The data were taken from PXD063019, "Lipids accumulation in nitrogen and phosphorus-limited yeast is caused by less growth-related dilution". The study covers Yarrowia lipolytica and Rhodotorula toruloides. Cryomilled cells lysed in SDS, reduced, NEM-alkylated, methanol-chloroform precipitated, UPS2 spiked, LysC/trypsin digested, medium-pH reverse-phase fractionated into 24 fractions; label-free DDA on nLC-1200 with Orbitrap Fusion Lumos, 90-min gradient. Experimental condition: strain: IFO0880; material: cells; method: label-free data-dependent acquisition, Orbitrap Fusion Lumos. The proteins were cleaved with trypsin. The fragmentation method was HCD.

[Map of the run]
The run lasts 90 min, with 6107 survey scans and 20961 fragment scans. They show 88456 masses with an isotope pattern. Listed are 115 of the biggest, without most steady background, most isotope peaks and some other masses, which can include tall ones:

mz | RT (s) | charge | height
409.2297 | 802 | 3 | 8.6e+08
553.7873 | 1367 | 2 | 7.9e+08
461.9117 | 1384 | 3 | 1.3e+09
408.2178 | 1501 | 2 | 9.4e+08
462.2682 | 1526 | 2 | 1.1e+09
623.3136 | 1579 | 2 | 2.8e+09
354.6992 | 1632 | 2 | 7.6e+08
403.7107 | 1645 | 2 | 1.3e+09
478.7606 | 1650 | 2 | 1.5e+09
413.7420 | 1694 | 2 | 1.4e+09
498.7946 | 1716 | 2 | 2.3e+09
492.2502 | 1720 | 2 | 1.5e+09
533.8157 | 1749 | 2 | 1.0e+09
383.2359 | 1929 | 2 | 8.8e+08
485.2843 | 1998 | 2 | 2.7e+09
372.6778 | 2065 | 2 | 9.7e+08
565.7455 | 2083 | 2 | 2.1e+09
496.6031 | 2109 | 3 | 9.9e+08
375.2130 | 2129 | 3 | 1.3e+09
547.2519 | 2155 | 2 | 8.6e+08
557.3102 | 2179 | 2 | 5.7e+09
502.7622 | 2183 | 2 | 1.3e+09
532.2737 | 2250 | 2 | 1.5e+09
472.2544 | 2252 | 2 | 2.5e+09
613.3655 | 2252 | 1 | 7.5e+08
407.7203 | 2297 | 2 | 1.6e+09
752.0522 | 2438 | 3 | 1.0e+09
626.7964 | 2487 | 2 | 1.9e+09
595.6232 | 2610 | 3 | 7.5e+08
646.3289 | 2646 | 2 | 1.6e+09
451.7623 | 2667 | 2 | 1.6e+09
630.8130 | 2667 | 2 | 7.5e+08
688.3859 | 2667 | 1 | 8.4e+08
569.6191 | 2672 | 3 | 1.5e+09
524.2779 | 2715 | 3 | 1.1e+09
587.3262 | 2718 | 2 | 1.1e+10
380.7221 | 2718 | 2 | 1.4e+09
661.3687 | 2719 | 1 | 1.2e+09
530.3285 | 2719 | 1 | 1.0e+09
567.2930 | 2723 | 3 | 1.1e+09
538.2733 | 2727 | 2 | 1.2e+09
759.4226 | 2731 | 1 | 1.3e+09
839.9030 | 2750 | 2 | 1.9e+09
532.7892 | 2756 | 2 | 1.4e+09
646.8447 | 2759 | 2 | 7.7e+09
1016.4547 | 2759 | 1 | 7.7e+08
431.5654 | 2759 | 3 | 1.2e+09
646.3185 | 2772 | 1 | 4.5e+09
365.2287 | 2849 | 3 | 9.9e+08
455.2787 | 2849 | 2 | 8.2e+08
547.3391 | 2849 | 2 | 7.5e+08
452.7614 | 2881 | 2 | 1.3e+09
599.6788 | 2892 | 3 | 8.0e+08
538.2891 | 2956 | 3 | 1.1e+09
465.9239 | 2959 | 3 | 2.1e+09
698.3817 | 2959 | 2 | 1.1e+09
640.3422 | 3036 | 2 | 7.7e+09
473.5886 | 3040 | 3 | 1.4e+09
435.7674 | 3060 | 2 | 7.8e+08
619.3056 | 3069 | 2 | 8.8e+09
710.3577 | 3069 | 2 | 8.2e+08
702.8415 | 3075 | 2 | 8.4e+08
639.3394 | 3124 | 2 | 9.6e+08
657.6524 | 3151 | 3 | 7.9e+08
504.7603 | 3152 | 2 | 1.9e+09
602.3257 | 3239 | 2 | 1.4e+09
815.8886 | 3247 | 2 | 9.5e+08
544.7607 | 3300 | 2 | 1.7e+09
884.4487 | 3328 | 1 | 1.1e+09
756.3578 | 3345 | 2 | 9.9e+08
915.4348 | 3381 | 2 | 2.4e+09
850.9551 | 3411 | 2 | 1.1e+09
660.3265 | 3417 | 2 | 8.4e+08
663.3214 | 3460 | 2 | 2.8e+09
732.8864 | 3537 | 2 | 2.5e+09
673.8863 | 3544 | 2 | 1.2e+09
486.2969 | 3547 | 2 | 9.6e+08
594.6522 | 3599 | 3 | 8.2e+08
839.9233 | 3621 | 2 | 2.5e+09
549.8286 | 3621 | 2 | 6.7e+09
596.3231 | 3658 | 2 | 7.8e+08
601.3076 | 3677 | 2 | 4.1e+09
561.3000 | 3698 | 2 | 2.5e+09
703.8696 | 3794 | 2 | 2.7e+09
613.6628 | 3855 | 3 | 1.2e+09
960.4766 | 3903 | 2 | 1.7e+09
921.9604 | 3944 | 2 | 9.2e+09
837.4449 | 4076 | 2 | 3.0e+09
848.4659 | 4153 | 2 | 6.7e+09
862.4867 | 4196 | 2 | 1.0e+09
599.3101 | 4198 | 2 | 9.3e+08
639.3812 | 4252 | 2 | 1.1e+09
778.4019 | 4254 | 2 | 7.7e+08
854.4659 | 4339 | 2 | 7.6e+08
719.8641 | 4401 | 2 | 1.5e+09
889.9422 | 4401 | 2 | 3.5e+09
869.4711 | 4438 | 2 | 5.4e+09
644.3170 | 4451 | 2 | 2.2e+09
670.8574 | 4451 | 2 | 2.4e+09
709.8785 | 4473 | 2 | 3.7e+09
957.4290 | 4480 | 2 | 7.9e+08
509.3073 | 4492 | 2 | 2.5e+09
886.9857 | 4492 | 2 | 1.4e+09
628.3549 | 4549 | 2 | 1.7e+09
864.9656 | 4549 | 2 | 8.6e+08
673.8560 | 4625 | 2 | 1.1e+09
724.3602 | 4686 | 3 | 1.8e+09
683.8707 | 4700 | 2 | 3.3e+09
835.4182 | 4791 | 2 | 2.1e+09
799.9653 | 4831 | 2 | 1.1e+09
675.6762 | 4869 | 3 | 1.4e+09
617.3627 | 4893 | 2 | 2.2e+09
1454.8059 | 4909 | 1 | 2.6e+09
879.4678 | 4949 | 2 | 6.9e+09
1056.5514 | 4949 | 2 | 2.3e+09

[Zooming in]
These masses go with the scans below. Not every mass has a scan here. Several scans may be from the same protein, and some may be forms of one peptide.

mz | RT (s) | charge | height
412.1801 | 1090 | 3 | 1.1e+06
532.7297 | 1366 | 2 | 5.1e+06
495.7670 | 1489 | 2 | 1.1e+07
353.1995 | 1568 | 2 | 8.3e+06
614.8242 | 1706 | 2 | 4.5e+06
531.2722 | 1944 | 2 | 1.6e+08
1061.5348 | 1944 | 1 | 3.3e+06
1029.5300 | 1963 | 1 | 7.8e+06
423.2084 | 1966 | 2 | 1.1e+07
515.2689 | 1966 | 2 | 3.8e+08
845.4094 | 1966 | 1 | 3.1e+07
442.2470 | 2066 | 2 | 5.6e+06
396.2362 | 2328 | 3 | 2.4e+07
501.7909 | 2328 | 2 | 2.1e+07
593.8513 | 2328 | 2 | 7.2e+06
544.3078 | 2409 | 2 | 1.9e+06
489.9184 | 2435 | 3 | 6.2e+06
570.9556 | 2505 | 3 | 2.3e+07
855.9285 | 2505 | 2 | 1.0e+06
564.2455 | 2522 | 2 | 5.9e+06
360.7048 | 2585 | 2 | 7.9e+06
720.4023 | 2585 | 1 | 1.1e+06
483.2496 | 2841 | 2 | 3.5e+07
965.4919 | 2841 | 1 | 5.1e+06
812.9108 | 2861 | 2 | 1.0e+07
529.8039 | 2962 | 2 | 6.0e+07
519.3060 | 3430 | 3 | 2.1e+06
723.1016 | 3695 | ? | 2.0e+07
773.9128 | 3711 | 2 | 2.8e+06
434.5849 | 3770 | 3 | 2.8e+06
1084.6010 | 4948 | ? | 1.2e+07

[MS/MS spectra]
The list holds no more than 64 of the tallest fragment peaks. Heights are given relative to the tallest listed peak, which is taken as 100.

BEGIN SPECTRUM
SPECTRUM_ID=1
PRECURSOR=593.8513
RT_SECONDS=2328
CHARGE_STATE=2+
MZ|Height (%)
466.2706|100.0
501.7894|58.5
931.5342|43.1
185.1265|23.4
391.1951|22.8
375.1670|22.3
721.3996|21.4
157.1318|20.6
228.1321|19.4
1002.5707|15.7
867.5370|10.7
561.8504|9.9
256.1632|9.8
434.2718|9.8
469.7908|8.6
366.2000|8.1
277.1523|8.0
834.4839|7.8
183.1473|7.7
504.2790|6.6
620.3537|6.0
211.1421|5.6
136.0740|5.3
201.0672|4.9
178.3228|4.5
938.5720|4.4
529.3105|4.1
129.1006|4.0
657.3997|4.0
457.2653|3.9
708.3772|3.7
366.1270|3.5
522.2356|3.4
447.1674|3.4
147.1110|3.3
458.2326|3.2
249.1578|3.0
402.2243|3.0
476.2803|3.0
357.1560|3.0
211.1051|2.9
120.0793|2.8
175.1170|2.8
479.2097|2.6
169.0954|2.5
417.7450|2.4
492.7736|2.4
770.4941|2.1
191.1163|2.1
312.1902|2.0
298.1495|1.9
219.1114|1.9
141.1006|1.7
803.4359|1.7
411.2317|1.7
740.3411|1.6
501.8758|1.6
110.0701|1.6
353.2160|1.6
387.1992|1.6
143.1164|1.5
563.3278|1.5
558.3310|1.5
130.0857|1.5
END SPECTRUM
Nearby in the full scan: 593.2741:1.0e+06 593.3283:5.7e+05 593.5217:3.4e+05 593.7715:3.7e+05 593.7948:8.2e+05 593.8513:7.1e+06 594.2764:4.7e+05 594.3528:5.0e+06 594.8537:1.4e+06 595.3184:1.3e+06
Peptide: AIAPITGM[+15.9949]LRK
Conf.: secure, 99%
Other contenders: nothing close
Ions assigned:
y1-H2O 129.1006
y1-NH3 130.0857
int(AP-CO) 141.1006
y1 147.1110
a2 157.1318
int(AP) 169.0954
int(PI-CO) 183.1473
b2 185.1265
int(PI) 211.1421
b3 256.1632
int(PIT) 312.1902
b4 353.2160
y7++ 417.7450
y8-CH4SO++ 434.2718
y8-H2O++ 457.2653
y8++ 466.2706
y9-CH4SO++ 469.7908
y9++ 501.7894
y10++ 558.3310
prec-CH4SO++ 561.8504
y4 563.3278
y5 620.3537
y6-CH4SO 657.3997
y6 721.3996
y7 834.4839
y8-CH4SO 867.5370
y8 931.5342
y9-CH4SO 938.5720
y9 1002.5707
Further peaks fit a co-eluting peptide: SDYLIHAPDR [z=2] - y1 175.1170, b3 366.1270, y3 387.1992, y4 458.2326, b4 479.2097, y6 708.3772

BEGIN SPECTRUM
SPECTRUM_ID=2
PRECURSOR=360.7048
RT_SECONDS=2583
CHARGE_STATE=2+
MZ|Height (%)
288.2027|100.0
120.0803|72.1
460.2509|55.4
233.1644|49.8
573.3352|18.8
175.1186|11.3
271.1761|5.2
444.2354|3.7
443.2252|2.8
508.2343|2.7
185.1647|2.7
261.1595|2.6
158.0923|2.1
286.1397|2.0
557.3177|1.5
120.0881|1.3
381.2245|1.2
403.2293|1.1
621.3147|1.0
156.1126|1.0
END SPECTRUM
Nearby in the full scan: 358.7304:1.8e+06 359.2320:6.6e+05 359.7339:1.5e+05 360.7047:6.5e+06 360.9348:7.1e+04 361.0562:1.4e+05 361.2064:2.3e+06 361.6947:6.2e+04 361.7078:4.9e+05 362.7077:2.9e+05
Peptide: FLGNAAK
Conf.: secure, 98%
Other contenders: nothing close
Ions assigned:
F immonium 120.0803
a2 233.1644
b2 261.1595
y3-H2O 271.1761
y4 403.2293
y5-NH3 443.2252
y5 460.2509
y6 573.3352

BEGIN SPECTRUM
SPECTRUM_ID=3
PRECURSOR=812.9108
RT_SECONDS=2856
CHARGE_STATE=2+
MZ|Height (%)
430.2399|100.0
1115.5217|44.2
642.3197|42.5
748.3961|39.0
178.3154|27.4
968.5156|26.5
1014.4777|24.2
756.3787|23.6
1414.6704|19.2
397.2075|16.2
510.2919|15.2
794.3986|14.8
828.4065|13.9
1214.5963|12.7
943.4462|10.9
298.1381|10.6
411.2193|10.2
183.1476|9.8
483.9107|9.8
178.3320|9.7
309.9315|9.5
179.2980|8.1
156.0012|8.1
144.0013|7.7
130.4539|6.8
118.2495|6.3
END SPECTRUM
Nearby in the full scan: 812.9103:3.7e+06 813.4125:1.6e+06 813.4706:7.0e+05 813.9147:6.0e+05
Peptide: IPAEVTADSVPDPSAR
Conf.: secure, 99%
Other contenders: nothing close
Ions assigned:
a2 183.1476
int(PAE) 298.1381
int(PAEV) 397.2075
b4 411.2193
y4 430.2399
b5 510.2919
y6 642.3197
y15++ 756.3787
y8 828.4065
y9 943.4462
y10 1014.4777
y11 1115.5217
y12 1214.5963
y14 1414.6704

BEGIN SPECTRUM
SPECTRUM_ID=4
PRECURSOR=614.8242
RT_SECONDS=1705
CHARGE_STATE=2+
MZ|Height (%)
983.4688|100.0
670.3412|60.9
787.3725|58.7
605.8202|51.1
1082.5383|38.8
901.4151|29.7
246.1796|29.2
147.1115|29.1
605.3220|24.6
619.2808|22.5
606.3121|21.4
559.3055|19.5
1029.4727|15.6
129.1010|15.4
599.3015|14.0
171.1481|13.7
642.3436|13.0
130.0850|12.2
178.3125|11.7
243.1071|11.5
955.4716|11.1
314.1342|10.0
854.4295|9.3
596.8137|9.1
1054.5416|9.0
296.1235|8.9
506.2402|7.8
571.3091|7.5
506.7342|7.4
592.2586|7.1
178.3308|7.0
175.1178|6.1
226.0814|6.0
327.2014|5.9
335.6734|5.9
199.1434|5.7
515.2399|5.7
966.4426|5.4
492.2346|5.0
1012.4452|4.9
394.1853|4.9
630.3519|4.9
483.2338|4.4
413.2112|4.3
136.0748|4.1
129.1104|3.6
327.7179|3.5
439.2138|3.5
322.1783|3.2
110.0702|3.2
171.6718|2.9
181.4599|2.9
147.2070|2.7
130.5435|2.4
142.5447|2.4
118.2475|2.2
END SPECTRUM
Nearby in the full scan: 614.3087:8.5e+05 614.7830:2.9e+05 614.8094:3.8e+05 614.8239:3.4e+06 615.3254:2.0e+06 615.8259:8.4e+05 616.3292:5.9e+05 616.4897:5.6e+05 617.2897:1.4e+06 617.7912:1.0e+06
Peptide: RAANWAPSEVK
Conf.: favoured, 80%
Other contenders: nothing close
Ions assigned:
y1-H2O 129.1010
y1-NH3 130.0850
y1 147.1115
y2 246.1796
int(PSE-H2O) 296.1235
int(PSE) 314.1342
b6++ 335.6734
b9-H2O++ 483.2338
b9++ 492.2346
y5 559.3055
a5 571.3091
b5 599.3015
prec-H2O++ 605.8202
prec-NH3++ 606.3121
y6 630.3519
a6 642.3436
b6 670.3412
b8 854.4295
a9 955.4716
b9-NH3 966.4426
b9 983.4688
y10-H2O 1054.5416
b10 1082.5383

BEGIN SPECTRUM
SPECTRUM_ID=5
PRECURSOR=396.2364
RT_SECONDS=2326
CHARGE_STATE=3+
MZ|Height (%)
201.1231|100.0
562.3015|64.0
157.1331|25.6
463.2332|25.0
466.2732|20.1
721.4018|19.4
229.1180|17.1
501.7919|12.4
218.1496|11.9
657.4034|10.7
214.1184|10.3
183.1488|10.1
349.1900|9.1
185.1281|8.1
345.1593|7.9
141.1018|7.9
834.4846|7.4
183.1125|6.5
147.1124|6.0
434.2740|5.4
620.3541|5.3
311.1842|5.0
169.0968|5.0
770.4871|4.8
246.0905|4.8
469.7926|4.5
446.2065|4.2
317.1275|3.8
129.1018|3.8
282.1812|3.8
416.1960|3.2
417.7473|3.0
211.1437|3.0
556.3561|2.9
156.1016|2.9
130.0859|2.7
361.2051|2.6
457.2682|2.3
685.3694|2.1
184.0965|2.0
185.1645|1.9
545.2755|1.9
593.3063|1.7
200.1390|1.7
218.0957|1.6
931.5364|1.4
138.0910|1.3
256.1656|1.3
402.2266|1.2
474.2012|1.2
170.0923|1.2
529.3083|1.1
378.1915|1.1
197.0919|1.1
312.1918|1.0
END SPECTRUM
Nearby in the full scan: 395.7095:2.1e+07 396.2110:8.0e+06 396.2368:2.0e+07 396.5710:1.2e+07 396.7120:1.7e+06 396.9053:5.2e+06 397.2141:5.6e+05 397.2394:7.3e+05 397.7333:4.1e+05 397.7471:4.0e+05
The same neutral mass as scan 1, in a different charge state and at about the same time. Recurring here: that scan's y1, y5, y6, y7, y7++, y8, y8++ and y9++.
Peptide: AIAPITGM[+15.9949]LRK
Conf.: secure, 99%
Other contenders: nothing close
Ions assigned:
y1-H2O 129.1018
y1-NH3 130.0859
y1 147.1124
a2 157.1331
b2 185.1281
y3-NH3++ 200.1390
b3 256.1656
int(IAP) 282.1812
y8+++ 311.1842
int(PIT) 312.1918
y6++ 361.2051
y7++ 417.7473
y8-CH4SO++ 434.2740
y8-H2O++ 457.2682
y8++ 466.2732
y9-CH4SO++ 469.7926
y9++ 501.7919
y5-CH4SO 556.3561
y5 620.3541
y6-CH4SO 657.4034
y6 721.4018
y7-CH4SO 770.4871
y7 834.4846
y8 931.5364

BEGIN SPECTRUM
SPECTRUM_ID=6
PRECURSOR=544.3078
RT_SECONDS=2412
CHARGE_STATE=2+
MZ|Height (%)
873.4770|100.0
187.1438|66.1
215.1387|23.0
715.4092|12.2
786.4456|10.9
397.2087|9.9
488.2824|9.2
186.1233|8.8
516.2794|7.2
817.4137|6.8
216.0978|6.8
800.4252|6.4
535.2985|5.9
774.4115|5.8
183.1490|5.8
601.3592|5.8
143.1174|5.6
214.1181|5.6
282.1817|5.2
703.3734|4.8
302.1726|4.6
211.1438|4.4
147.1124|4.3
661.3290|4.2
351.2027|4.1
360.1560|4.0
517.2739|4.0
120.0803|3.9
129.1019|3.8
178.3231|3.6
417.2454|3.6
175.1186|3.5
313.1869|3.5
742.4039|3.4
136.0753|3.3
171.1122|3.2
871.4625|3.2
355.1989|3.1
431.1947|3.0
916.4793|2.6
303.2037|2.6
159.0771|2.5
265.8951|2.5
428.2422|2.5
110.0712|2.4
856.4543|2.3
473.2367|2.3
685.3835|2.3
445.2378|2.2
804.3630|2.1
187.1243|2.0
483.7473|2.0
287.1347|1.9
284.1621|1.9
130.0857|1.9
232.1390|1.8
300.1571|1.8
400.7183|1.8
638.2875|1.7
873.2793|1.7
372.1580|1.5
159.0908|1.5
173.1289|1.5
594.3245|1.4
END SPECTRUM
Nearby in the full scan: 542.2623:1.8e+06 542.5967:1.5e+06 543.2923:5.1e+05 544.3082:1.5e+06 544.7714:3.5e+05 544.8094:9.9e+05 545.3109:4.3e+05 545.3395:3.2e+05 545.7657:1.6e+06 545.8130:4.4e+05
Peptide: TLSANLANGVK
Conf.: secure, 99%
Other contenders: nothing close
Ions assigned:
y1-H2O 129.1019
y1-NH3 130.0857
y1 147.1124
int(SA) 159.0771
a2 187.1438
b2 215.1387
b3-H2O 284.1621
b3 302.1726
y3 303.2037
b4-H2O 355.1989
y4 417.2454
y5 488.2824
prec-H2O++ 535.2985
y7 715.4092
y8 786.4456
y9-NH3 856.4543
y9 873.4770

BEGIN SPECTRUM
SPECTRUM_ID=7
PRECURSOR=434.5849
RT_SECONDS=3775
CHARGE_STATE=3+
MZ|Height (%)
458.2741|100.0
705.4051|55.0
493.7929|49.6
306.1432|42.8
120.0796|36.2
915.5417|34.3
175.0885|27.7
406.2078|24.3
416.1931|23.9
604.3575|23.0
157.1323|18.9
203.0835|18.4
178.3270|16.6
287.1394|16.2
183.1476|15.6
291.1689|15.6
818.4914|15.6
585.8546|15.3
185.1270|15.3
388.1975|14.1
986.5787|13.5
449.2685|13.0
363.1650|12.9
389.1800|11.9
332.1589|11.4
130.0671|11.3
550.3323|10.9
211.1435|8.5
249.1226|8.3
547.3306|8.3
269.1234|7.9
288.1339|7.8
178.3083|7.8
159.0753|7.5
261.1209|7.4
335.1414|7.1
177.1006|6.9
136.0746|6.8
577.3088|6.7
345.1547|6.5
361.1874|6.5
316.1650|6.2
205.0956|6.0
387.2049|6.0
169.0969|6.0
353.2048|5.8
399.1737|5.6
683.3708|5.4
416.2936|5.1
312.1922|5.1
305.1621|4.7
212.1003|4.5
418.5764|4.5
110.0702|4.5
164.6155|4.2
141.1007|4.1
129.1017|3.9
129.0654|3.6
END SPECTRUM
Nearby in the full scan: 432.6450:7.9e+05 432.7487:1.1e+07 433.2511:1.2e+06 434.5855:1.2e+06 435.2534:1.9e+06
Peptide: MAIAPITGMLRK
Conf.: secure, 99%
Other contenders: nothing close
Ions assigned:
y1-H2O 129.1017
int(AP-CO) 141.1007
int(AI-CO) 157.1323
int(TG) 159.0753
int(AP) 169.0969
a2 175.0885
int(PI-CO) 183.1476
int(AI) 185.1270
b2 203.0835
int(PI) 211.1435
int(PIT) 312.1922
b3 316.1650
y6++ 353.2048
b4 387.2049
y3 416.2936
y8-H2O++ 449.2685
y8++ 458.2741
y9++ 493.7929
y4 547.3306
y10++ 550.3323
y11++ 585.8546
y5 604.3575
y6 705.4051
y7 818.4914
y8 915.5417
y9 986.5787

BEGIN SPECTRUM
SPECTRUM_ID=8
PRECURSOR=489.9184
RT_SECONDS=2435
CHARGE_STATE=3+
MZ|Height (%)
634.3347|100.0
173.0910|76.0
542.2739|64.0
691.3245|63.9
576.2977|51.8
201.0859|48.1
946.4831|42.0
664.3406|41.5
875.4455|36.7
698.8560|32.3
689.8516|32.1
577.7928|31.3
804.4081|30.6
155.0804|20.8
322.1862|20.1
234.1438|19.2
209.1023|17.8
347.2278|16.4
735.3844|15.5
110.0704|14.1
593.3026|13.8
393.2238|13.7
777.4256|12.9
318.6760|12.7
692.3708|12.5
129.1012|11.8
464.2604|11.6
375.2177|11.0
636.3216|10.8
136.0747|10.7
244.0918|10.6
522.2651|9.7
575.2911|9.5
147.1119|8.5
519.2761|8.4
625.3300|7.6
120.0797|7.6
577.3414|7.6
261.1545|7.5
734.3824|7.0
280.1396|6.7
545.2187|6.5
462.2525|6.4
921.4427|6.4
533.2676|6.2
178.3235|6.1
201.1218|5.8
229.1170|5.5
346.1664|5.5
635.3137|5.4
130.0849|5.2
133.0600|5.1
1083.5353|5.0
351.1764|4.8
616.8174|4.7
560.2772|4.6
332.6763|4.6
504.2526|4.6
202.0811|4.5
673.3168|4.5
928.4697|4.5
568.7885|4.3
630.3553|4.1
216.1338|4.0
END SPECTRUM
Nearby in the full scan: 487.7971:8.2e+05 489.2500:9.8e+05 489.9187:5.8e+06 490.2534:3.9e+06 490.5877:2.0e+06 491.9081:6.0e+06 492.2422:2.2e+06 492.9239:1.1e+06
Peptide: AELAHAALDGGDLSK
Conf.: secure, 99%
Other contenders: nothing close
Ions assigned:
H immonium 110.0704
y1-H2O 129.1012
y1-NH3 130.0849
y1 147.1119
a2 173.0910
b2 201.0859
int(LS) 201.1218
int(AH) 209.1023
y2-H2O 216.1338
int(LD) 229.1170
y2 234.1438
y6-NH3++ 280.1396
int(LAH) 322.1862
b7++ 332.6763
y7++ 346.1664
y3 347.2278
int(AHAA) 351.1764
int(LAHA) 393.2238
y4 462.2525
b5-H2O 504.2526
y5 519.2761
b5 522.2651
y11-H2O++ 533.2676
y11++ 542.2739
y12-H2O++ 568.7885
b6-H2O 575.2911
y6 576.2977
y12++ 577.7928
b6 593.3026
y13-H2O++ 625.3300
y13++ 634.3347
b7 664.3406
y7-H2O 673.3168
y14-H2O++ 689.8516
y7 691.3245
y14++ 698.8560
b8 777.4256
y8 804.4081
y9 875.4455
y10-H2O 928.4697
y10 946.4831
y11 1083.5353

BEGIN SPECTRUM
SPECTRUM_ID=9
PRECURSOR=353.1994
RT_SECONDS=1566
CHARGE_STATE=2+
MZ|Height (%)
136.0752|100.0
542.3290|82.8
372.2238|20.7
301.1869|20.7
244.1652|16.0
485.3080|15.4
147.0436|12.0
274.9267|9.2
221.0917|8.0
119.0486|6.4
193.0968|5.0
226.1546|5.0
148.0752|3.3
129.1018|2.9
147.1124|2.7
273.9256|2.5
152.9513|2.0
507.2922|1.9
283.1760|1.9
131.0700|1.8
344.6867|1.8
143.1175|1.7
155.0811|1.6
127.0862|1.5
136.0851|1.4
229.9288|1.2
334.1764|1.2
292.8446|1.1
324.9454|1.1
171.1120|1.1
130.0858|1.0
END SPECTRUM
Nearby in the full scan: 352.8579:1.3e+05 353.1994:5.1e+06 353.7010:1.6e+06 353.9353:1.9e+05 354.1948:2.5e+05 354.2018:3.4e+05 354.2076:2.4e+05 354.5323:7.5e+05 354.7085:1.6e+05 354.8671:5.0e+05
Peptide: YGLAGPK
Conf.: secure, 99%
Other contenders: nothing close
Ions assigned:
int(GP-CO) 127.0862
y1-H2O 129.1018
y1-NH3 130.0858
Y immonium 136.0752
int(GL-CO) 143.1175
y1 147.1124
int(GP) 155.0811
int(GL) 171.1120
a2 193.0968
b2 221.0917
y2-H2O 226.1546
y2 244.1652
y3-H2O 283.1760
y3 301.1869
b3 334.1764
prec-NH3++ 344.6867
y4 372.2238
y5 485.3080
y6 542.3290

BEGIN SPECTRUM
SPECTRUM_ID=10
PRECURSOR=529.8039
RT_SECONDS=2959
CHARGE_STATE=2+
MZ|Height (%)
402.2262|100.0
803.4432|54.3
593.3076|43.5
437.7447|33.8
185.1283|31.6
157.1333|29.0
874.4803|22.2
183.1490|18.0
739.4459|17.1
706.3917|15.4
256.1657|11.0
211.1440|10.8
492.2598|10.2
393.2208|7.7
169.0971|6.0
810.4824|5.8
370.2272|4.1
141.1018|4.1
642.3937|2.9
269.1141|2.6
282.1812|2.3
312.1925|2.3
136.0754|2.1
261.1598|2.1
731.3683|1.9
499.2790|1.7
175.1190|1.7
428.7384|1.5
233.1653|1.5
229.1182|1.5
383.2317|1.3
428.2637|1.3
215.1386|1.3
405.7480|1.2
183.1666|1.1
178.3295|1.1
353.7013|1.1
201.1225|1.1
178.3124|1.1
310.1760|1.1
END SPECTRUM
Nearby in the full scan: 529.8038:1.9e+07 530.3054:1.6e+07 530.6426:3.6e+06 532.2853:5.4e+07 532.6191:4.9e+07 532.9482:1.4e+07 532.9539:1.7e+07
Compared with scan 5, this peptide measures about 128.09 Da lighter. The peaks in common include that scan's b2 and b3. Moved by the same mass, divided by the ion's charge: that scan's y5 to 492.2598 (y4 here), y6 to 593.3076 (y5 here), y7 to 706.3917 (y6 here), y7++ to 353.7013 (y6++ here), y8 to 803.4432 (y7 here).
Peptide: AIAPITGM[+15.9949]LR
Conf.: secure, 99%
Other contenders: nothing close
Ions assigned:
int(AP-CO) 141.1018
a2 157.1333
int(AP) 169.0971
y1 175.1190
int(PI-CO) 183.1490
b2 185.1283
int(PI) 211.1440
int(IT) 215.1386
b3 256.1657
int(IAP) 282.1812
int(PIT) 312.1925
y6++ 353.7013
y7-CH4SO++ 370.2272
int(APIT) 383.2317
y7-H2O++ 393.2208
y7++ 402.2262
y8-CH4SO++ 405.7480
y4-CH4SO 428.2637
y8-H2O++ 428.7384
y8++ 437.7447
y4 492.2598
y5 593.3076
y6-CH4SO 642.3937
y6 706.3917
y7-CH4SO 739.4459
y7 803.4432
y8-CH4SO 810.4824
y8 874.4803

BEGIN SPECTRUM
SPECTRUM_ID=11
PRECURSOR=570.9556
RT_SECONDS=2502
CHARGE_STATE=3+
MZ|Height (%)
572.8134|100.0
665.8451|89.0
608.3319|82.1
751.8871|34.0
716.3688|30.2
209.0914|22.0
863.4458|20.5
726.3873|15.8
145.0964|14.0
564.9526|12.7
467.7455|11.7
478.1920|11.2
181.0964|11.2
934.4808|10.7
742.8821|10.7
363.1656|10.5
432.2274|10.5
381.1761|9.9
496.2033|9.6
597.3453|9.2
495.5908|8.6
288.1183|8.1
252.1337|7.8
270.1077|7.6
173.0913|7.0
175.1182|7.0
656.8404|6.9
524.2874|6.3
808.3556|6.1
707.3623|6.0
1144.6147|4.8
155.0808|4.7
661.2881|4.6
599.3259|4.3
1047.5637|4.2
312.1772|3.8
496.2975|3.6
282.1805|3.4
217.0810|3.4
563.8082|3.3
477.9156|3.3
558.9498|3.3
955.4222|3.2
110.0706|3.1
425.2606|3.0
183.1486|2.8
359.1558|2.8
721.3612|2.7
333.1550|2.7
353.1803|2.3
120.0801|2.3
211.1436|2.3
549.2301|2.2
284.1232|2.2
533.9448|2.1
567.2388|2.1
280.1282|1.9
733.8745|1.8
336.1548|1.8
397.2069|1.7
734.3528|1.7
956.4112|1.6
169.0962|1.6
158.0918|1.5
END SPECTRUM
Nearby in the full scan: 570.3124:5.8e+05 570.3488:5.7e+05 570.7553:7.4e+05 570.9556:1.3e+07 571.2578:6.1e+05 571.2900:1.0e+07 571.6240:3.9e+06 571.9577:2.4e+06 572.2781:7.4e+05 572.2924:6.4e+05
Peptide: [-17.0265]-QPATDAPLAHETAIHR
Conf.: secure, 99%
Other contenders: nothing close
Ions assigned:
H immonium 110.0706
int(AT-CO) 145.0964
int(AT-H2O) 155.0808
y1-NH3 158.0918
int(PA) 169.0962
int(AT) 173.0913
y1 175.1182
a2 181.0964
int(PL-CO) 183.1486
b2 209.0914
int(PL) 211.1436
int(TD) 217.0810
a3 252.1337
int(ATD-H2O) 270.1077
b3 280.1282
int(APL) 282.1805
int(DAP) 284.1232
int(ATD) 288.1183
y2 312.1772
a4 353.1803
int(ATDA) 359.1558
b4-H2O 363.1656
b4 381.1761
int(DAPL) 397.2069
y3 425.2606
y7++ 432.2274
y8++ 467.7455
y13+++ 477.9156
b5-H2O 478.1920
b5 496.2033
y4 496.2975
y9++ 524.2874
y15+++ 533.9448
b6-H2O 549.2301
y10-H2O++ 563.8082
prec-H2O+++ 564.9526
b6 567.2388
y10++ 572.8134
y5 597.3453
y11-H2O++ 599.3259
y11++ 608.3319
y12-H2O++ 656.8404
y12++ 665.8451
y13-H2O++ 707.3623
y13++ 716.3688
y6 726.3873
y14-H2O++ 742.8821
y14++ 751.8871
y7 863.4458
y8 934.4808
y9 1047.5637
y10 1144.6147

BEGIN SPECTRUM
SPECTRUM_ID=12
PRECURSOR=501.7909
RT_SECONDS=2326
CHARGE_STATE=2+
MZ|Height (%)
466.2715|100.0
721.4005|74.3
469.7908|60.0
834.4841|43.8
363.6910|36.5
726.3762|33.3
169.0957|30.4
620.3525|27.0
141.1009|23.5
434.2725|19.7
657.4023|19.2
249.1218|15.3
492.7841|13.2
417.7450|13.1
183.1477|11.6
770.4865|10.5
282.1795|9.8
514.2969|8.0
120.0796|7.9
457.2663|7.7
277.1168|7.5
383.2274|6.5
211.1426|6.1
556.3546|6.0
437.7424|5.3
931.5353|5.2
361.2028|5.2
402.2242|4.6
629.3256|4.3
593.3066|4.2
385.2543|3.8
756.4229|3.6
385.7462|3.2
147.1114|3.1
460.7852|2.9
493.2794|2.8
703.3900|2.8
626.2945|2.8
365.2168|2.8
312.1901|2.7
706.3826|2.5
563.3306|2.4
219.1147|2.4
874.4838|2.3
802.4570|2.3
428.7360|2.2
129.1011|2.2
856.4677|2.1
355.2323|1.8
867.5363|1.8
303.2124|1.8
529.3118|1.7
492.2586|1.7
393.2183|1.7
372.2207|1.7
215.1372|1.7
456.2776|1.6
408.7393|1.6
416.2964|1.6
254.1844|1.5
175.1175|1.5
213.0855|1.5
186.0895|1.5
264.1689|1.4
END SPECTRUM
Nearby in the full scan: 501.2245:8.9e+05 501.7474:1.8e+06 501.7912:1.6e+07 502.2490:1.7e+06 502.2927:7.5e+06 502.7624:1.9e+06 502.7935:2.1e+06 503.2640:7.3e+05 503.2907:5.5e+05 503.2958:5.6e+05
Compared with scan 5, this peptide measures about 184.12 Da lighter. The two peak together, so the shorter may have broken off the longer in the ion source. Recurring here: that scan's y1, y5, y6, y6++, y7, y7++, y8 and y8++.
Peptide: APITGM[+15.9949]LRK
Conf.: secure, 99%
Other contenders: nothing close
Ions assigned:
y1-H2O 129.1011
a2 141.1009
y1 147.1114
b2 169.0957
int(PI-CO) 183.1477
int(PI) 211.1426
int(IT) 215.1372
a3 254.1844
b3-H2O 264.1689
b3 282.1795
y2 303.2124
int(PIT) 312.1901
a4 355.2323
y6++ 361.2028
b4-H2O 365.2168
b4 383.2274
y7-CH4SO++ 385.7462
y7-H2O++ 408.7393
y3 416.2964
y7++ 417.7450
b8++ 428.7360
y8-CH4SO++ 434.2725
y8-H2O++ 457.2663
y8++ 466.2715
prec-CH4SO++ 469.7908
prec-H2O++ 492.7841
prec-NH3++ 493.2794
y5-CH4SO 556.3546
y4 563.3306
y5 620.3525
int(PITGM[+15.9949]L) 629.3256
y6-CH4SO 657.4023
y6-H2O 703.3900
y6 721.4005
y7-CH4SO 770.4865
y7 834.4841
b8 856.4677
y8-CH4SO 867.5363
y8 931.5353

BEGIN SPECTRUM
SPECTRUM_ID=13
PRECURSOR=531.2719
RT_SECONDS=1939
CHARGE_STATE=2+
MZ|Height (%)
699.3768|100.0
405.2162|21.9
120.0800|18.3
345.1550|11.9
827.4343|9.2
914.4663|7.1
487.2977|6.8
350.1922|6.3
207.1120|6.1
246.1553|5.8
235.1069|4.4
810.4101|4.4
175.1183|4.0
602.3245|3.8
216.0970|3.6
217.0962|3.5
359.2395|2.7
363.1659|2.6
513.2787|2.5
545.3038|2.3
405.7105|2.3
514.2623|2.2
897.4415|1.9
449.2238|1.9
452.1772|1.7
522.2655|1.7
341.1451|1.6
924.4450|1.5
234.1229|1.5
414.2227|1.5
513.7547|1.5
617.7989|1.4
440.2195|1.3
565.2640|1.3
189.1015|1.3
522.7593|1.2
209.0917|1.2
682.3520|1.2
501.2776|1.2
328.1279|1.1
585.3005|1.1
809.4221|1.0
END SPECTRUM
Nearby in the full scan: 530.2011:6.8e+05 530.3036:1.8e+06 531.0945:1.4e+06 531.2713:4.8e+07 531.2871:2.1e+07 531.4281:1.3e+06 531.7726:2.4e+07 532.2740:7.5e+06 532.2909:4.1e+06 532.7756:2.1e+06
Peptide: FSQPDQIAR
Conf.: secure, 99%
Other contenders: nothing close
Ions assigned:
F immonium 120.0800
y1 175.1183
a2 207.1120
int(SQ) 216.0970
b2-H2O 217.0962
b2 235.1069
y2 246.1553
int(QPD) 341.1451
b3-H2O 345.1550
y6++ 350.1922
y3 359.2395
b3 363.1659
y7-H2O++ 405.2162
y7-NH3++ 405.7105
y7++ 414.2227
y8-NH3++ 449.2238
y4 487.2977
prec-H2O++ 522.2655
prec-NH3++ 522.7593
y5-NH3 585.3005
y5 602.3245
y6-NH3 682.3520
y6 699.3768
y7-H2O 809.4221
y7-NH3 810.4101
y7 827.4343
y8-NH3 897.4415
y8 914.4663

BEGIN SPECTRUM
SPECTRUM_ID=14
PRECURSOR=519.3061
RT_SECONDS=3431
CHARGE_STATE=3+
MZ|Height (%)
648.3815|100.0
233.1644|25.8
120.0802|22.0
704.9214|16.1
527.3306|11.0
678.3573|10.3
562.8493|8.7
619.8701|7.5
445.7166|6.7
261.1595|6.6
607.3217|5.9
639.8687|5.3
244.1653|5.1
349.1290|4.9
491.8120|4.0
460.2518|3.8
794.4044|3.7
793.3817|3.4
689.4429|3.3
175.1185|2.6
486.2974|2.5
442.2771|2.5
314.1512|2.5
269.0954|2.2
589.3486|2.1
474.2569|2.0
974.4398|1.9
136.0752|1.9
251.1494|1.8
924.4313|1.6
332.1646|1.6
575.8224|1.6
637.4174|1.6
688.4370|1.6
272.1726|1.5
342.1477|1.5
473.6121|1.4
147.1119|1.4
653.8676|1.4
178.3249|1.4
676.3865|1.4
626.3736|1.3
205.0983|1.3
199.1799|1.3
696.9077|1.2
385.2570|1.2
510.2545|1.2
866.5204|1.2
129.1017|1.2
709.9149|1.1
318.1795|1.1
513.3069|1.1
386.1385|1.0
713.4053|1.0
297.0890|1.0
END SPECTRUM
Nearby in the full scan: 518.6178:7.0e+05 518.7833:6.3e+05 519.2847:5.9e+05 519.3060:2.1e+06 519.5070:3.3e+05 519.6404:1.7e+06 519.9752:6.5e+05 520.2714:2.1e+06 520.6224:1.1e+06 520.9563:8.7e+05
Peptide: FLGNAAVTQPLLRR
Conf.: secure, 99%
Other contenders: nothing close
Ions assigned:
F immonium 120.0802
y1 175.1185
a2 233.1644
b2 261.1595
b3 318.1795
y7++ 442.2771
y8++ 491.8120
prec-H2O+++ 513.3069
y9++ 527.3306
y10++ 562.8493
y11++ 619.8701
y5-NH3 637.4174
y12-NH3++ 639.8687
y12++ 648.3815
y13++ 704.9214
y7-NH3 866.5204

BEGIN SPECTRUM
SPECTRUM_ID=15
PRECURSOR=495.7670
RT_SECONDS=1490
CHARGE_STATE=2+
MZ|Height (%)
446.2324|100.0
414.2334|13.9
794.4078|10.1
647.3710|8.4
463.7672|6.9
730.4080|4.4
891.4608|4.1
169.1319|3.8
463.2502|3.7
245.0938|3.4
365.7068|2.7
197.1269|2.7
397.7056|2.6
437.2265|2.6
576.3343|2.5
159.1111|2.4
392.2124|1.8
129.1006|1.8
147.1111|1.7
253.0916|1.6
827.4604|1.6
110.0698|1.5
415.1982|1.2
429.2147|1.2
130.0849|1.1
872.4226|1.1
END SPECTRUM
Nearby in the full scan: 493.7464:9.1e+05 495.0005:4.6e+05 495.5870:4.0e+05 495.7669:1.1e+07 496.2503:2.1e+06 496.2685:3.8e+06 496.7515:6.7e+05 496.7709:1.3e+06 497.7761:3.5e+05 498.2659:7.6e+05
Peptide: VPM[+15.9949]AIATGSK
Conf.: secure, 99%
Other contenders: nothing close
Ions assigned:
y1-H2O 129.1006
y1-NH3 130.0849
y1 147.1111
a2 169.1319
b2 197.1269
int(PM[+15.9949]) 245.0938
y8-CH4SO++ 365.7068
y4 392.2124
y8++ 397.7056
y9-CH4SO++ 414.2334
b4 415.1982
int(PM[+15.9949]AI) 429.2147
y9-H2O++ 437.2265
y9++ 446.2324
y5 463.2502
prec-CH4SO++ 463.7672
y6 576.3343
y7 647.3710
y8-CH4SO 730.4080
y8 794.4078
y9-CH4SO 827.4604
y9 891.4608

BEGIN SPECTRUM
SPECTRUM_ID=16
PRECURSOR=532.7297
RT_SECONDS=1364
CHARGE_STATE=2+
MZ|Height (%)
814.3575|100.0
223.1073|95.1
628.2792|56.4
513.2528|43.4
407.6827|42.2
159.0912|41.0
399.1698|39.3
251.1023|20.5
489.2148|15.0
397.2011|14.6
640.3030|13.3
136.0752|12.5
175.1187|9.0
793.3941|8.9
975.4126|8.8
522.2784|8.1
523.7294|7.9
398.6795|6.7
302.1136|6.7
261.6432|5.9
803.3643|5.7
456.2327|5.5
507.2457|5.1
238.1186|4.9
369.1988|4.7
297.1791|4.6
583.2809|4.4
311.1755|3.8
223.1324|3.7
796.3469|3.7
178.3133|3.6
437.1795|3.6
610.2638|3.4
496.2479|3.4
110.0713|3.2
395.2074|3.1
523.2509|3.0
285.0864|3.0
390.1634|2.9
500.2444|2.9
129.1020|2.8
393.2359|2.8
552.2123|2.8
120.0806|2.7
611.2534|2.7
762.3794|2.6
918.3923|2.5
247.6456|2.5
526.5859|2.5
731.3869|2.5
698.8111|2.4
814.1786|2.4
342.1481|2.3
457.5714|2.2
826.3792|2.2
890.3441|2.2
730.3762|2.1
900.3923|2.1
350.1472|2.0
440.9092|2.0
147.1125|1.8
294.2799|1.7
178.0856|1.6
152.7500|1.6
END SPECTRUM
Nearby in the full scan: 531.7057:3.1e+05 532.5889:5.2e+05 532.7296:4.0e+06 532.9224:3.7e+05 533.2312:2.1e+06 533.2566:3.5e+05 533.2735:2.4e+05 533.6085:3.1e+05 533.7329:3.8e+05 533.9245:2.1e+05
Peptide: SYWDGSGHR
Conf.: secure, 99%
Other contenders: nothing close
Ions assigned:
H immonium 110.0713
Y immonium 136.0752
W immonium 159.0912
y1 175.1187
a2 223.1073
b2 251.1023
int(WD) 302.1136
int(YW) 350.1472
y3 369.1988
y7-H2O++ 398.6795
y7-NH3++ 399.1698
y7++ 407.6827
b3 437.1795
y4 456.2327
y8++ 489.2148
y5 513.2528
prec-H2O++ 523.7294
b4 552.2123
y6-H2O 610.2638
y6-NH3 611.2534
y6 628.2792
y7-H2O 796.3469
y7 814.3575
b8 890.3441

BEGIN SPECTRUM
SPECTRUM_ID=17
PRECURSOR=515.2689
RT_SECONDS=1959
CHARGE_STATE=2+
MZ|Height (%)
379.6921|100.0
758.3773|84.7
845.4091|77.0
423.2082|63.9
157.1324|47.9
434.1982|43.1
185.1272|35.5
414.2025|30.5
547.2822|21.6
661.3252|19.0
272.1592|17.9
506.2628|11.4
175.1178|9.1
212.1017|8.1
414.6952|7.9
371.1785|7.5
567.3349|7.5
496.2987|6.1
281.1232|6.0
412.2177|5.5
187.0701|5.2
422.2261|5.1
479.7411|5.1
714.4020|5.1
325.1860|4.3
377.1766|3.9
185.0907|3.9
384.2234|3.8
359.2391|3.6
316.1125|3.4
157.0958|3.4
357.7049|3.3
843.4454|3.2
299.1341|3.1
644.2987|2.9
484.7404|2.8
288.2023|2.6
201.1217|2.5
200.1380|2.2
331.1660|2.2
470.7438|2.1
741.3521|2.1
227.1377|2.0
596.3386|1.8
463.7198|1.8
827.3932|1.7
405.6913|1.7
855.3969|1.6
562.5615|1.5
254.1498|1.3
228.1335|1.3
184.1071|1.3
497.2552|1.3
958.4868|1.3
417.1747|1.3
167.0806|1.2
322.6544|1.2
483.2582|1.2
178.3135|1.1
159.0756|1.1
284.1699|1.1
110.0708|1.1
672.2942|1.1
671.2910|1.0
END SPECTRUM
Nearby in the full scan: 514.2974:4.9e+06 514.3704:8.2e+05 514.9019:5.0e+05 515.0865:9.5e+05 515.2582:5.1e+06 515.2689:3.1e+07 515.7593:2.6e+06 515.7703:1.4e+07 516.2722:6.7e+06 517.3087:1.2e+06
Peptide: ALSPNIGSDR
Conf.: secure, 99%
Other contenders: nothing close
Ions assigned:
int(SP-CO) 157.0958
a2 157.1324
int(SP-H2O) 167.0806
y1 175.1178
int(PN-CO) 184.1071
int(SP) 185.0907
b2 185.1272
int(NI-CO) 200.1380
int(LS) 201.1217
int(PN) 212.1017
int(NI) 228.1335
b3-H2O 254.1498
b3 272.1592
int(SPN-H2O) 281.1232
int(SPN) 299.1341
y6-NH3++ 322.6544
int(PNI) 325.1860
y6++ 331.1660
y7-NH3++ 371.1785
y3 377.1766
y7++ 379.6921
int(LSPN) 412.2177
y8-H2O++ 414.2025
y8-NH3++ 414.6952
y4-NH3 417.1747
y8++ 423.2082
y4 434.1982
y9-H2O++ 470.7438
b5 483.2582
prec-H2O++ 506.2628
y5 547.2822
b6 596.3386
y6-NH3 644.2987
y6 661.3252
y7-NH3 741.3521
y7 758.3773
y8-H2O 827.3932
y8 845.4091
y9 958.4868

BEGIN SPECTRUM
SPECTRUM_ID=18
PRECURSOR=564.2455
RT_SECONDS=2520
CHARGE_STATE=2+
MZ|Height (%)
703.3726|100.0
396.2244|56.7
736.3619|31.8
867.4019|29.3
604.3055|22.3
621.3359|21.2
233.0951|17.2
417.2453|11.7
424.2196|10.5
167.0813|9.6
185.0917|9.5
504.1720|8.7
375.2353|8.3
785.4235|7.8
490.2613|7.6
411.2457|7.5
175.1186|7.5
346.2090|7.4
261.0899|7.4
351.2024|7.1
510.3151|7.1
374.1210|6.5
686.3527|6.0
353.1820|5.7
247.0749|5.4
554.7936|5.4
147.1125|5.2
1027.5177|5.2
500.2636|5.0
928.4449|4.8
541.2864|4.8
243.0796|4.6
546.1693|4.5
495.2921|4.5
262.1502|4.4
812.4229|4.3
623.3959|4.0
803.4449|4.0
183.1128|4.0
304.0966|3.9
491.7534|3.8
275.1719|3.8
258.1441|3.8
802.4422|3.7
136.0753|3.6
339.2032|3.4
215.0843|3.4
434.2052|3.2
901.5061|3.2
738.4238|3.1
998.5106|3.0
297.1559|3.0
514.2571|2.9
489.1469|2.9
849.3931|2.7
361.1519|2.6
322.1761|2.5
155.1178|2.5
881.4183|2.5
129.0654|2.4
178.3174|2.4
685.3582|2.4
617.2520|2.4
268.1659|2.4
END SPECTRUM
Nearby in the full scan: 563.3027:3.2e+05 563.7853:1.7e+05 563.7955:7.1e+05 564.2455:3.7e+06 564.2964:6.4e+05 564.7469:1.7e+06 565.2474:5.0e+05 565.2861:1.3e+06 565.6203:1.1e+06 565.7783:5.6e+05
Peptide: EMMDGFAAQK
Conf.: secure, 99%
Other contenders: nothing close
Ions assigned:
y1 147.1125
a2 233.0951
b2-H2O 243.0796
y2-NH3 258.1441
b2 261.0899
y2 275.1719
int(MDG) 304.0966
y3 346.2090
b3-H2O 374.1210
y4 417.2453
y8++ 434.2052
b4-H2O 489.1469
b5-H2O 546.1693
y6-NH3 604.3055
y6 621.3359
y7 736.3619
y8-H2O 849.3931
y8 867.4019

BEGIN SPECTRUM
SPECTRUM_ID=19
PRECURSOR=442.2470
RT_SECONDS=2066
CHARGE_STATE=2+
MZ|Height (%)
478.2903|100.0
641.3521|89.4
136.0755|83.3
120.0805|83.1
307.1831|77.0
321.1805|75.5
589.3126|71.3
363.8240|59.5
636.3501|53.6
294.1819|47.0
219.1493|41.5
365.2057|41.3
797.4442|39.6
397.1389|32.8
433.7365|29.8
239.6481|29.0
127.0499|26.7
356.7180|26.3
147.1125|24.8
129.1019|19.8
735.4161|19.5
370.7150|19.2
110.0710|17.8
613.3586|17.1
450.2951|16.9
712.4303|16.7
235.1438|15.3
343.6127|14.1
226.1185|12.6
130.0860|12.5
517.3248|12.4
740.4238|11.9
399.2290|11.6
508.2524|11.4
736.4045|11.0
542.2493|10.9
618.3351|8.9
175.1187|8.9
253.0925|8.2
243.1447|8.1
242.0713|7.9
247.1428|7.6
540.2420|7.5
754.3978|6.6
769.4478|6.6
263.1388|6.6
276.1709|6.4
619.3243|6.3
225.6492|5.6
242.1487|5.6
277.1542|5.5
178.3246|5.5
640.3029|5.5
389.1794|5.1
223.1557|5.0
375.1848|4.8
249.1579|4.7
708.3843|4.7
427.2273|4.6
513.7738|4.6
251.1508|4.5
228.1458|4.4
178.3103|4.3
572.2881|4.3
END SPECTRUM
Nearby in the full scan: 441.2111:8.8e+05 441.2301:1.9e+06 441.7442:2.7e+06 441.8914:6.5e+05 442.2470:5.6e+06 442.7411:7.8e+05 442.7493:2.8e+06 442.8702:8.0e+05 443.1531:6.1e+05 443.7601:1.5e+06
Peptide: none found

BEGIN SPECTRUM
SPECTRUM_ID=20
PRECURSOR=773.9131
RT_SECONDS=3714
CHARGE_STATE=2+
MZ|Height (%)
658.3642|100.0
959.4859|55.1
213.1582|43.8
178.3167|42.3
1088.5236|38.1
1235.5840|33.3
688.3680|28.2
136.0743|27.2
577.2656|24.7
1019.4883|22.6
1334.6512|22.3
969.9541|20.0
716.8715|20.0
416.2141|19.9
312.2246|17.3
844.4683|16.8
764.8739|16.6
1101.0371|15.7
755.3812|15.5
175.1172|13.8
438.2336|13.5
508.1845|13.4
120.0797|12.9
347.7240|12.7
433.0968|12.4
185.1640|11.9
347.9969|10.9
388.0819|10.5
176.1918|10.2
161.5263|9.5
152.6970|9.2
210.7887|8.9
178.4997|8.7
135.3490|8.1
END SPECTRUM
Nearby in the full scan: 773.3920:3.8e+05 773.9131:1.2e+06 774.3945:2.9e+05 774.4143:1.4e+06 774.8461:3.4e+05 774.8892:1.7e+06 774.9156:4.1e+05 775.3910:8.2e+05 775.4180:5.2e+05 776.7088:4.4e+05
Peptide: VLVFEDGVSGVQAAR
Conf.: secure, 99%
Other contenders: nothing close
Ions assigned:
F immonium 120.0797
y1 175.1172
a2 185.1640
b2 213.1582
b3 312.2246
y7 688.3680
y9 844.4683
y10 959.4859
y11 1088.5236
y12 1235.5840
y13 1334.6512

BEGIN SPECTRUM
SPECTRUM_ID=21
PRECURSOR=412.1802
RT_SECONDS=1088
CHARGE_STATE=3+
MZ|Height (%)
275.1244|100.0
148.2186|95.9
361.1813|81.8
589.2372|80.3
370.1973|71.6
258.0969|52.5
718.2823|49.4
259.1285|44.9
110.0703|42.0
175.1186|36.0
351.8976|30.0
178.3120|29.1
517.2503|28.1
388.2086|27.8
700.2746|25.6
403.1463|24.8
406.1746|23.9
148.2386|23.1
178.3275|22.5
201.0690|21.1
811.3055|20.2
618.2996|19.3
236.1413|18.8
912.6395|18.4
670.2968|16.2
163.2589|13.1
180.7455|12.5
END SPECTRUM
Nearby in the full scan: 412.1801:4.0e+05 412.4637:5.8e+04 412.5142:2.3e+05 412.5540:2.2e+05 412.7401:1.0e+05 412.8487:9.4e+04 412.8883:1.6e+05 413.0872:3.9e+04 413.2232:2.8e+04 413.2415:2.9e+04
Peptide: HHLEEC[+125.0477]GER
Conf.: secure, 99%
Other contenders: nothing close
Ions assigned:
H immonium 110.0703
y1 175.1186
b4++ 259.1285
b2 275.1244
y3 361.1813
b3-H2O 370.1973
b3 388.2086
prec-H2O+++ 406.1746
b4 517.2503
y4 589.2372
y5-H2O 700.2746
y5 718.2823

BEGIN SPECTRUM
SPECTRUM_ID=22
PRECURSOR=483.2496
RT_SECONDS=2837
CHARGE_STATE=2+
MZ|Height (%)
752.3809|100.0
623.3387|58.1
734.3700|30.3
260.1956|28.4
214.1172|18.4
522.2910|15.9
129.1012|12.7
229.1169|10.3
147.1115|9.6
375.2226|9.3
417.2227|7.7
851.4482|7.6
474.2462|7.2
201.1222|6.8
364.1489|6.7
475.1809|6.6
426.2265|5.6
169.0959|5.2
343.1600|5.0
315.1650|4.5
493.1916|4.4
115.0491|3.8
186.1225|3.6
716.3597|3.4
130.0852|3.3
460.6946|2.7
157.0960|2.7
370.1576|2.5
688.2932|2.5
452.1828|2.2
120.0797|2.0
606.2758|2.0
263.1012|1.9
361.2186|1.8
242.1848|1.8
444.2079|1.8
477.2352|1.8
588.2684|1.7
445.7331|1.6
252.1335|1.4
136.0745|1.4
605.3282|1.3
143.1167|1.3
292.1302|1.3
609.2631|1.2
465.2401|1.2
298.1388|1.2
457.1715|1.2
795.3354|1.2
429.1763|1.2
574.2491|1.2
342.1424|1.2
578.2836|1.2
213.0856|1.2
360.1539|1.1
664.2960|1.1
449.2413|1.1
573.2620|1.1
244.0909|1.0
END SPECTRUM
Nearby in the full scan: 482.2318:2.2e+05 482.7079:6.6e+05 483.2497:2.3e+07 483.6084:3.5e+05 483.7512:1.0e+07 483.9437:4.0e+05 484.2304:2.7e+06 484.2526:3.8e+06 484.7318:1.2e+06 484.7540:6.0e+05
Peptide: GGVETFDLK
Conf.: secure, 99%
Other contenders: nothing close
Ions assigned:
b2 115.0491
F immonium 120.0797
y1-H2O 129.1012
y1-NH3 130.0852
y1 147.1115
int(GV) 157.0960
a3 186.1225
int(VE-CO) 201.1222
b3 214.1172
int(VE) 229.1169
y2-H2O 242.1848
y2 260.1956
int(FD) 263.1012
a4 315.1650
b4 343.1600
int(TFD) 364.1489
y3 375.2226
y7-H2O++ 417.2227
y7++ 426.2265
b5 444.2079
y8-H2O++ 445.7331
prec-H2O++ 474.2462
int(VETF) 477.2352
int(ETFD) 493.1916
y4 522.2910
b6-H2O 573.2620
y5-H2O 605.3282
y5 623.3387
b7-H2O 688.2932
y6-H2O 734.3700
y6 752.3809
y7 851.4482

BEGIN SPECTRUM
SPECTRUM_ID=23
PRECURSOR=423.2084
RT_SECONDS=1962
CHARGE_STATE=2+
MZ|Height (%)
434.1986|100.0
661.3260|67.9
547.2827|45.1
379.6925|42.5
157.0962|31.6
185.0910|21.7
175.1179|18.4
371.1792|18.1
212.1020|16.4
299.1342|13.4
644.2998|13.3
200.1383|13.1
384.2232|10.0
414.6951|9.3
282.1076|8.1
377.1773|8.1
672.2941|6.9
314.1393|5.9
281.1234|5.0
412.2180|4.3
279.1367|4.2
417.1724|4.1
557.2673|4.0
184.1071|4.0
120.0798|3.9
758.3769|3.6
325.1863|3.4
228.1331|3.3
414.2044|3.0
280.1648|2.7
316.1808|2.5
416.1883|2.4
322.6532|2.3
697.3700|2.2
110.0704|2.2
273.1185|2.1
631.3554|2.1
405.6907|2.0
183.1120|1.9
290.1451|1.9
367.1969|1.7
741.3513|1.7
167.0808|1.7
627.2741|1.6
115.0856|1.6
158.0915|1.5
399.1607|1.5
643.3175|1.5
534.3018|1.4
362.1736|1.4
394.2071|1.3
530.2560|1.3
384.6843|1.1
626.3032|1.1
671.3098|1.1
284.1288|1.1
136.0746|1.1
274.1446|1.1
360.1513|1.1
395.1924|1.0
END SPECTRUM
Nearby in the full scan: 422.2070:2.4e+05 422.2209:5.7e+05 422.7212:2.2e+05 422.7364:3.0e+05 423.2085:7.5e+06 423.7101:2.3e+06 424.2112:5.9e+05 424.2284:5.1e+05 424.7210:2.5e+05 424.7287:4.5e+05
Compared with scan 17, this peptide measures about 184.12 Da lighter. The two peak together, so the shorter may have broken off the longer in the ion source. Recurring here: that scan's y1, y3, y4, y5, y6, y7 and y7++. Shifted by that mass: scan 17's b5 to 299.1342 (b3 here), b6 to 412.2180 (b4 here).
Peptide: SPNIGSDR
Conf.: secure, 99%
Other contenders: nothing close
Ions assigned:
a2 157.0962
y1-NH3 158.0915
b2-H2O 167.0808
y1 175.1179
int(PN-CO) 184.1071
b2 185.0910
int(NI-CO) 200.1383
int(PN) 212.1020
int(NI) 228.1331
y2-NH3 273.1185
y5++ 274.1446
b3-H2O 281.1234
b3-NH3 282.1076
y2 290.1451
b3 299.1342
y6-NH3++ 322.6532
int(PNI) 325.1863
y3-NH3 360.1513
y7-NH3++ 371.1792
y3 377.1773
y7++ 379.6925
a4 384.2232
b4-H2O 394.2071
b4-NH3 395.1924
b4 412.2180
prec-H2O++ 414.2044
prec-NH3++ 414.6951
y4-H2O 416.1883
y4-NH3 417.1724
y4 434.1986
y5-NH3 530.2560
y5 547.2827
y6-H2O 643.3175
y6-NH3 644.2998
y6 661.3260
y7-NH3 741.3513
y7 758.3769

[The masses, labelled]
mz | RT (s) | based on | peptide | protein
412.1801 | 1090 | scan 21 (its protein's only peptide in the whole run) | HHLEEC[+125.0477]GER | Ubiquinol-cytochrome creductase complex 17 kd protein (A0A511K8K3) (rests on one peptide)
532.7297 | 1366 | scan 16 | SYWDGSGHR | XAP5, circadian clock regulator-domain containing protein (A0A2T0A5N5)
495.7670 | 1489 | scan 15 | VPM[+15.9949]AIATGSK | Hydrolase (A0A0K3CC38)
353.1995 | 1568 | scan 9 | YGLAGPK | Proteophosphoglycan 5 (A0A0K3CDU3)
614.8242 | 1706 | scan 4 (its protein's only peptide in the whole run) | RAANWAPSEVK (uncertain) | Uncharacterized protein (A0A0K3CP33), if the peptide is right (rests on one peptide)
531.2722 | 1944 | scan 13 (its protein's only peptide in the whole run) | FSQPDQIAR | AP-1 complex subunit gamma (A0A511KLP7) (rests on one peptide)
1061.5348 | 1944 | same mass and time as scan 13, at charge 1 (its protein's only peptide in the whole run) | FSQPDQIAR | AP-1 complex subunit gamma (A0A511KLP7) (rests on one peptide)
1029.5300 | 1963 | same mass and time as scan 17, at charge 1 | ALSPNIGSDR | Ran-specific GTPase-activating protein (A0A511K989)
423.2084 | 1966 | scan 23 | SPNIGSDR | Ran-specific GTPase-activating protein (A0A511K989)
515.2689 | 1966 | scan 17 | ALSPNIGSDR | Ran-specific GTPase-activating protein (A0A511K989)
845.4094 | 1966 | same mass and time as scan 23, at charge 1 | SPNIGSDR | Ran-specific GTPase-activating protein (A0A511K989)
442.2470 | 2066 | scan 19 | not assigned | -
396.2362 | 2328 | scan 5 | AIAPITGM[+15.9949]LRK | Uncharacterized protein (A0A2S9ZX11)
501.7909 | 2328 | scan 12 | APITGM[+15.9949]LRK | Uncharacterized protein (A0A2S9ZX11)
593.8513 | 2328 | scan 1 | AIAPITGM[+15.9949]LRK | Uncharacterized protein (A0A2S9ZX11)
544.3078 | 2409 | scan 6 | TLSANLANGVK | FGENESH: predicted gene_11.196 protein (A0A0K3CJJ3)
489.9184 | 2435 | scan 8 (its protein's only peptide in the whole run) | AELAHAALDGGDLSK | DNA repair protein rad5 (A0A2T0AHW6) (rests on one peptide)
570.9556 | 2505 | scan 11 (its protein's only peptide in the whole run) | [-17.0265]-QPATDAPLAHETAIHR | RRM domain-containing protein (A0A0K3CIX2) (rests on one peptide)
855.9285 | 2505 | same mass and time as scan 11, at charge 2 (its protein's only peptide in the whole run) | [-17.0265]-QPATDAPLAHETAIHR | RRM domain-containing protein (A0A0K3CIX2) (rests on one peptide)
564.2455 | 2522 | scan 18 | EMMDGFAAQK | XAP5, circadian clock regulator-domain containing protein (A0A2T0A5N5)
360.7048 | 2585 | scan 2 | FLGNAAK | a variant or close relative of Proteophosphoglycan 5 (A0A0K3CDU3)
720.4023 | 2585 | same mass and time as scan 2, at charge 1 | FLGNAAK | a variant or close relative of Proteophosphoglycan 5 (A0A0K3CDU3)
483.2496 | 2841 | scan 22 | GGVETFDLK | Proteophosphoglycan 5 (A0A0K3CDU3)
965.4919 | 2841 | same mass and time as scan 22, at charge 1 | GGVETFDLK | Proteophosphoglycan 5 (A0A0K3CDU3)
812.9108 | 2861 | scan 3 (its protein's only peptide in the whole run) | IPAEVTADSVPDPSAR | ELMO/CED-12 family-domain containing protein (A0A2T0AJC9) (rests on one peptide)
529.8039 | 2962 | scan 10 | AIAPITGM[+15.9949]LR | Uncharacterized protein (A0A2S9ZX11)
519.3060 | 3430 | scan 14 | FLGNAAVTQPLLRR | Proteophosphoglycan 5 (A0A0K3CDU3)
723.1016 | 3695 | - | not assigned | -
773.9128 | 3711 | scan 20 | VLVFEDGVSGVQAAR | Hydrolase (A0A0K3CC38)
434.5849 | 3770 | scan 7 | MAIAPITGMLRK | Uncharacterized protein (A0A2S9ZX11)
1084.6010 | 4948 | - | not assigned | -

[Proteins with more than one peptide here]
- Scans 1, 5, 7, 10 and 12: 4 peptides of Uncharacterized protein (AAT19DRAFT_11528, A0A2S9ZX11). These scans cover residues 1-12 of its 180 residues.
- Scans 2, 9, 14 and 22: 4 peptides of Proteophosphoglycan 5 (FGENESH: predicted gene_5.494, A0A0K3CDU3) or of its close relatives.
- Scans 15 and 20: 2 peptides of Hydrolase (FGENESH: predicted gene_6.62, A0A0K3CC38). These scans cover residues 133-142 and 201-215 of its 262 residues.
- Scans 16 and 18: 2 peptides of XAP5, circadian clock regulator-domain containing protein (AAT19DRAFT_16033, A0A2T0A5N5). These scans cover residues 18-27 and 192-200 of its 325 residues.
- Scans 17 and 23: 2 peptides of Ran-specific GTPase-activating protein (Rt10032_c01g0061, A0A511K989). These scans cover residues 100-109 of its 257 residues.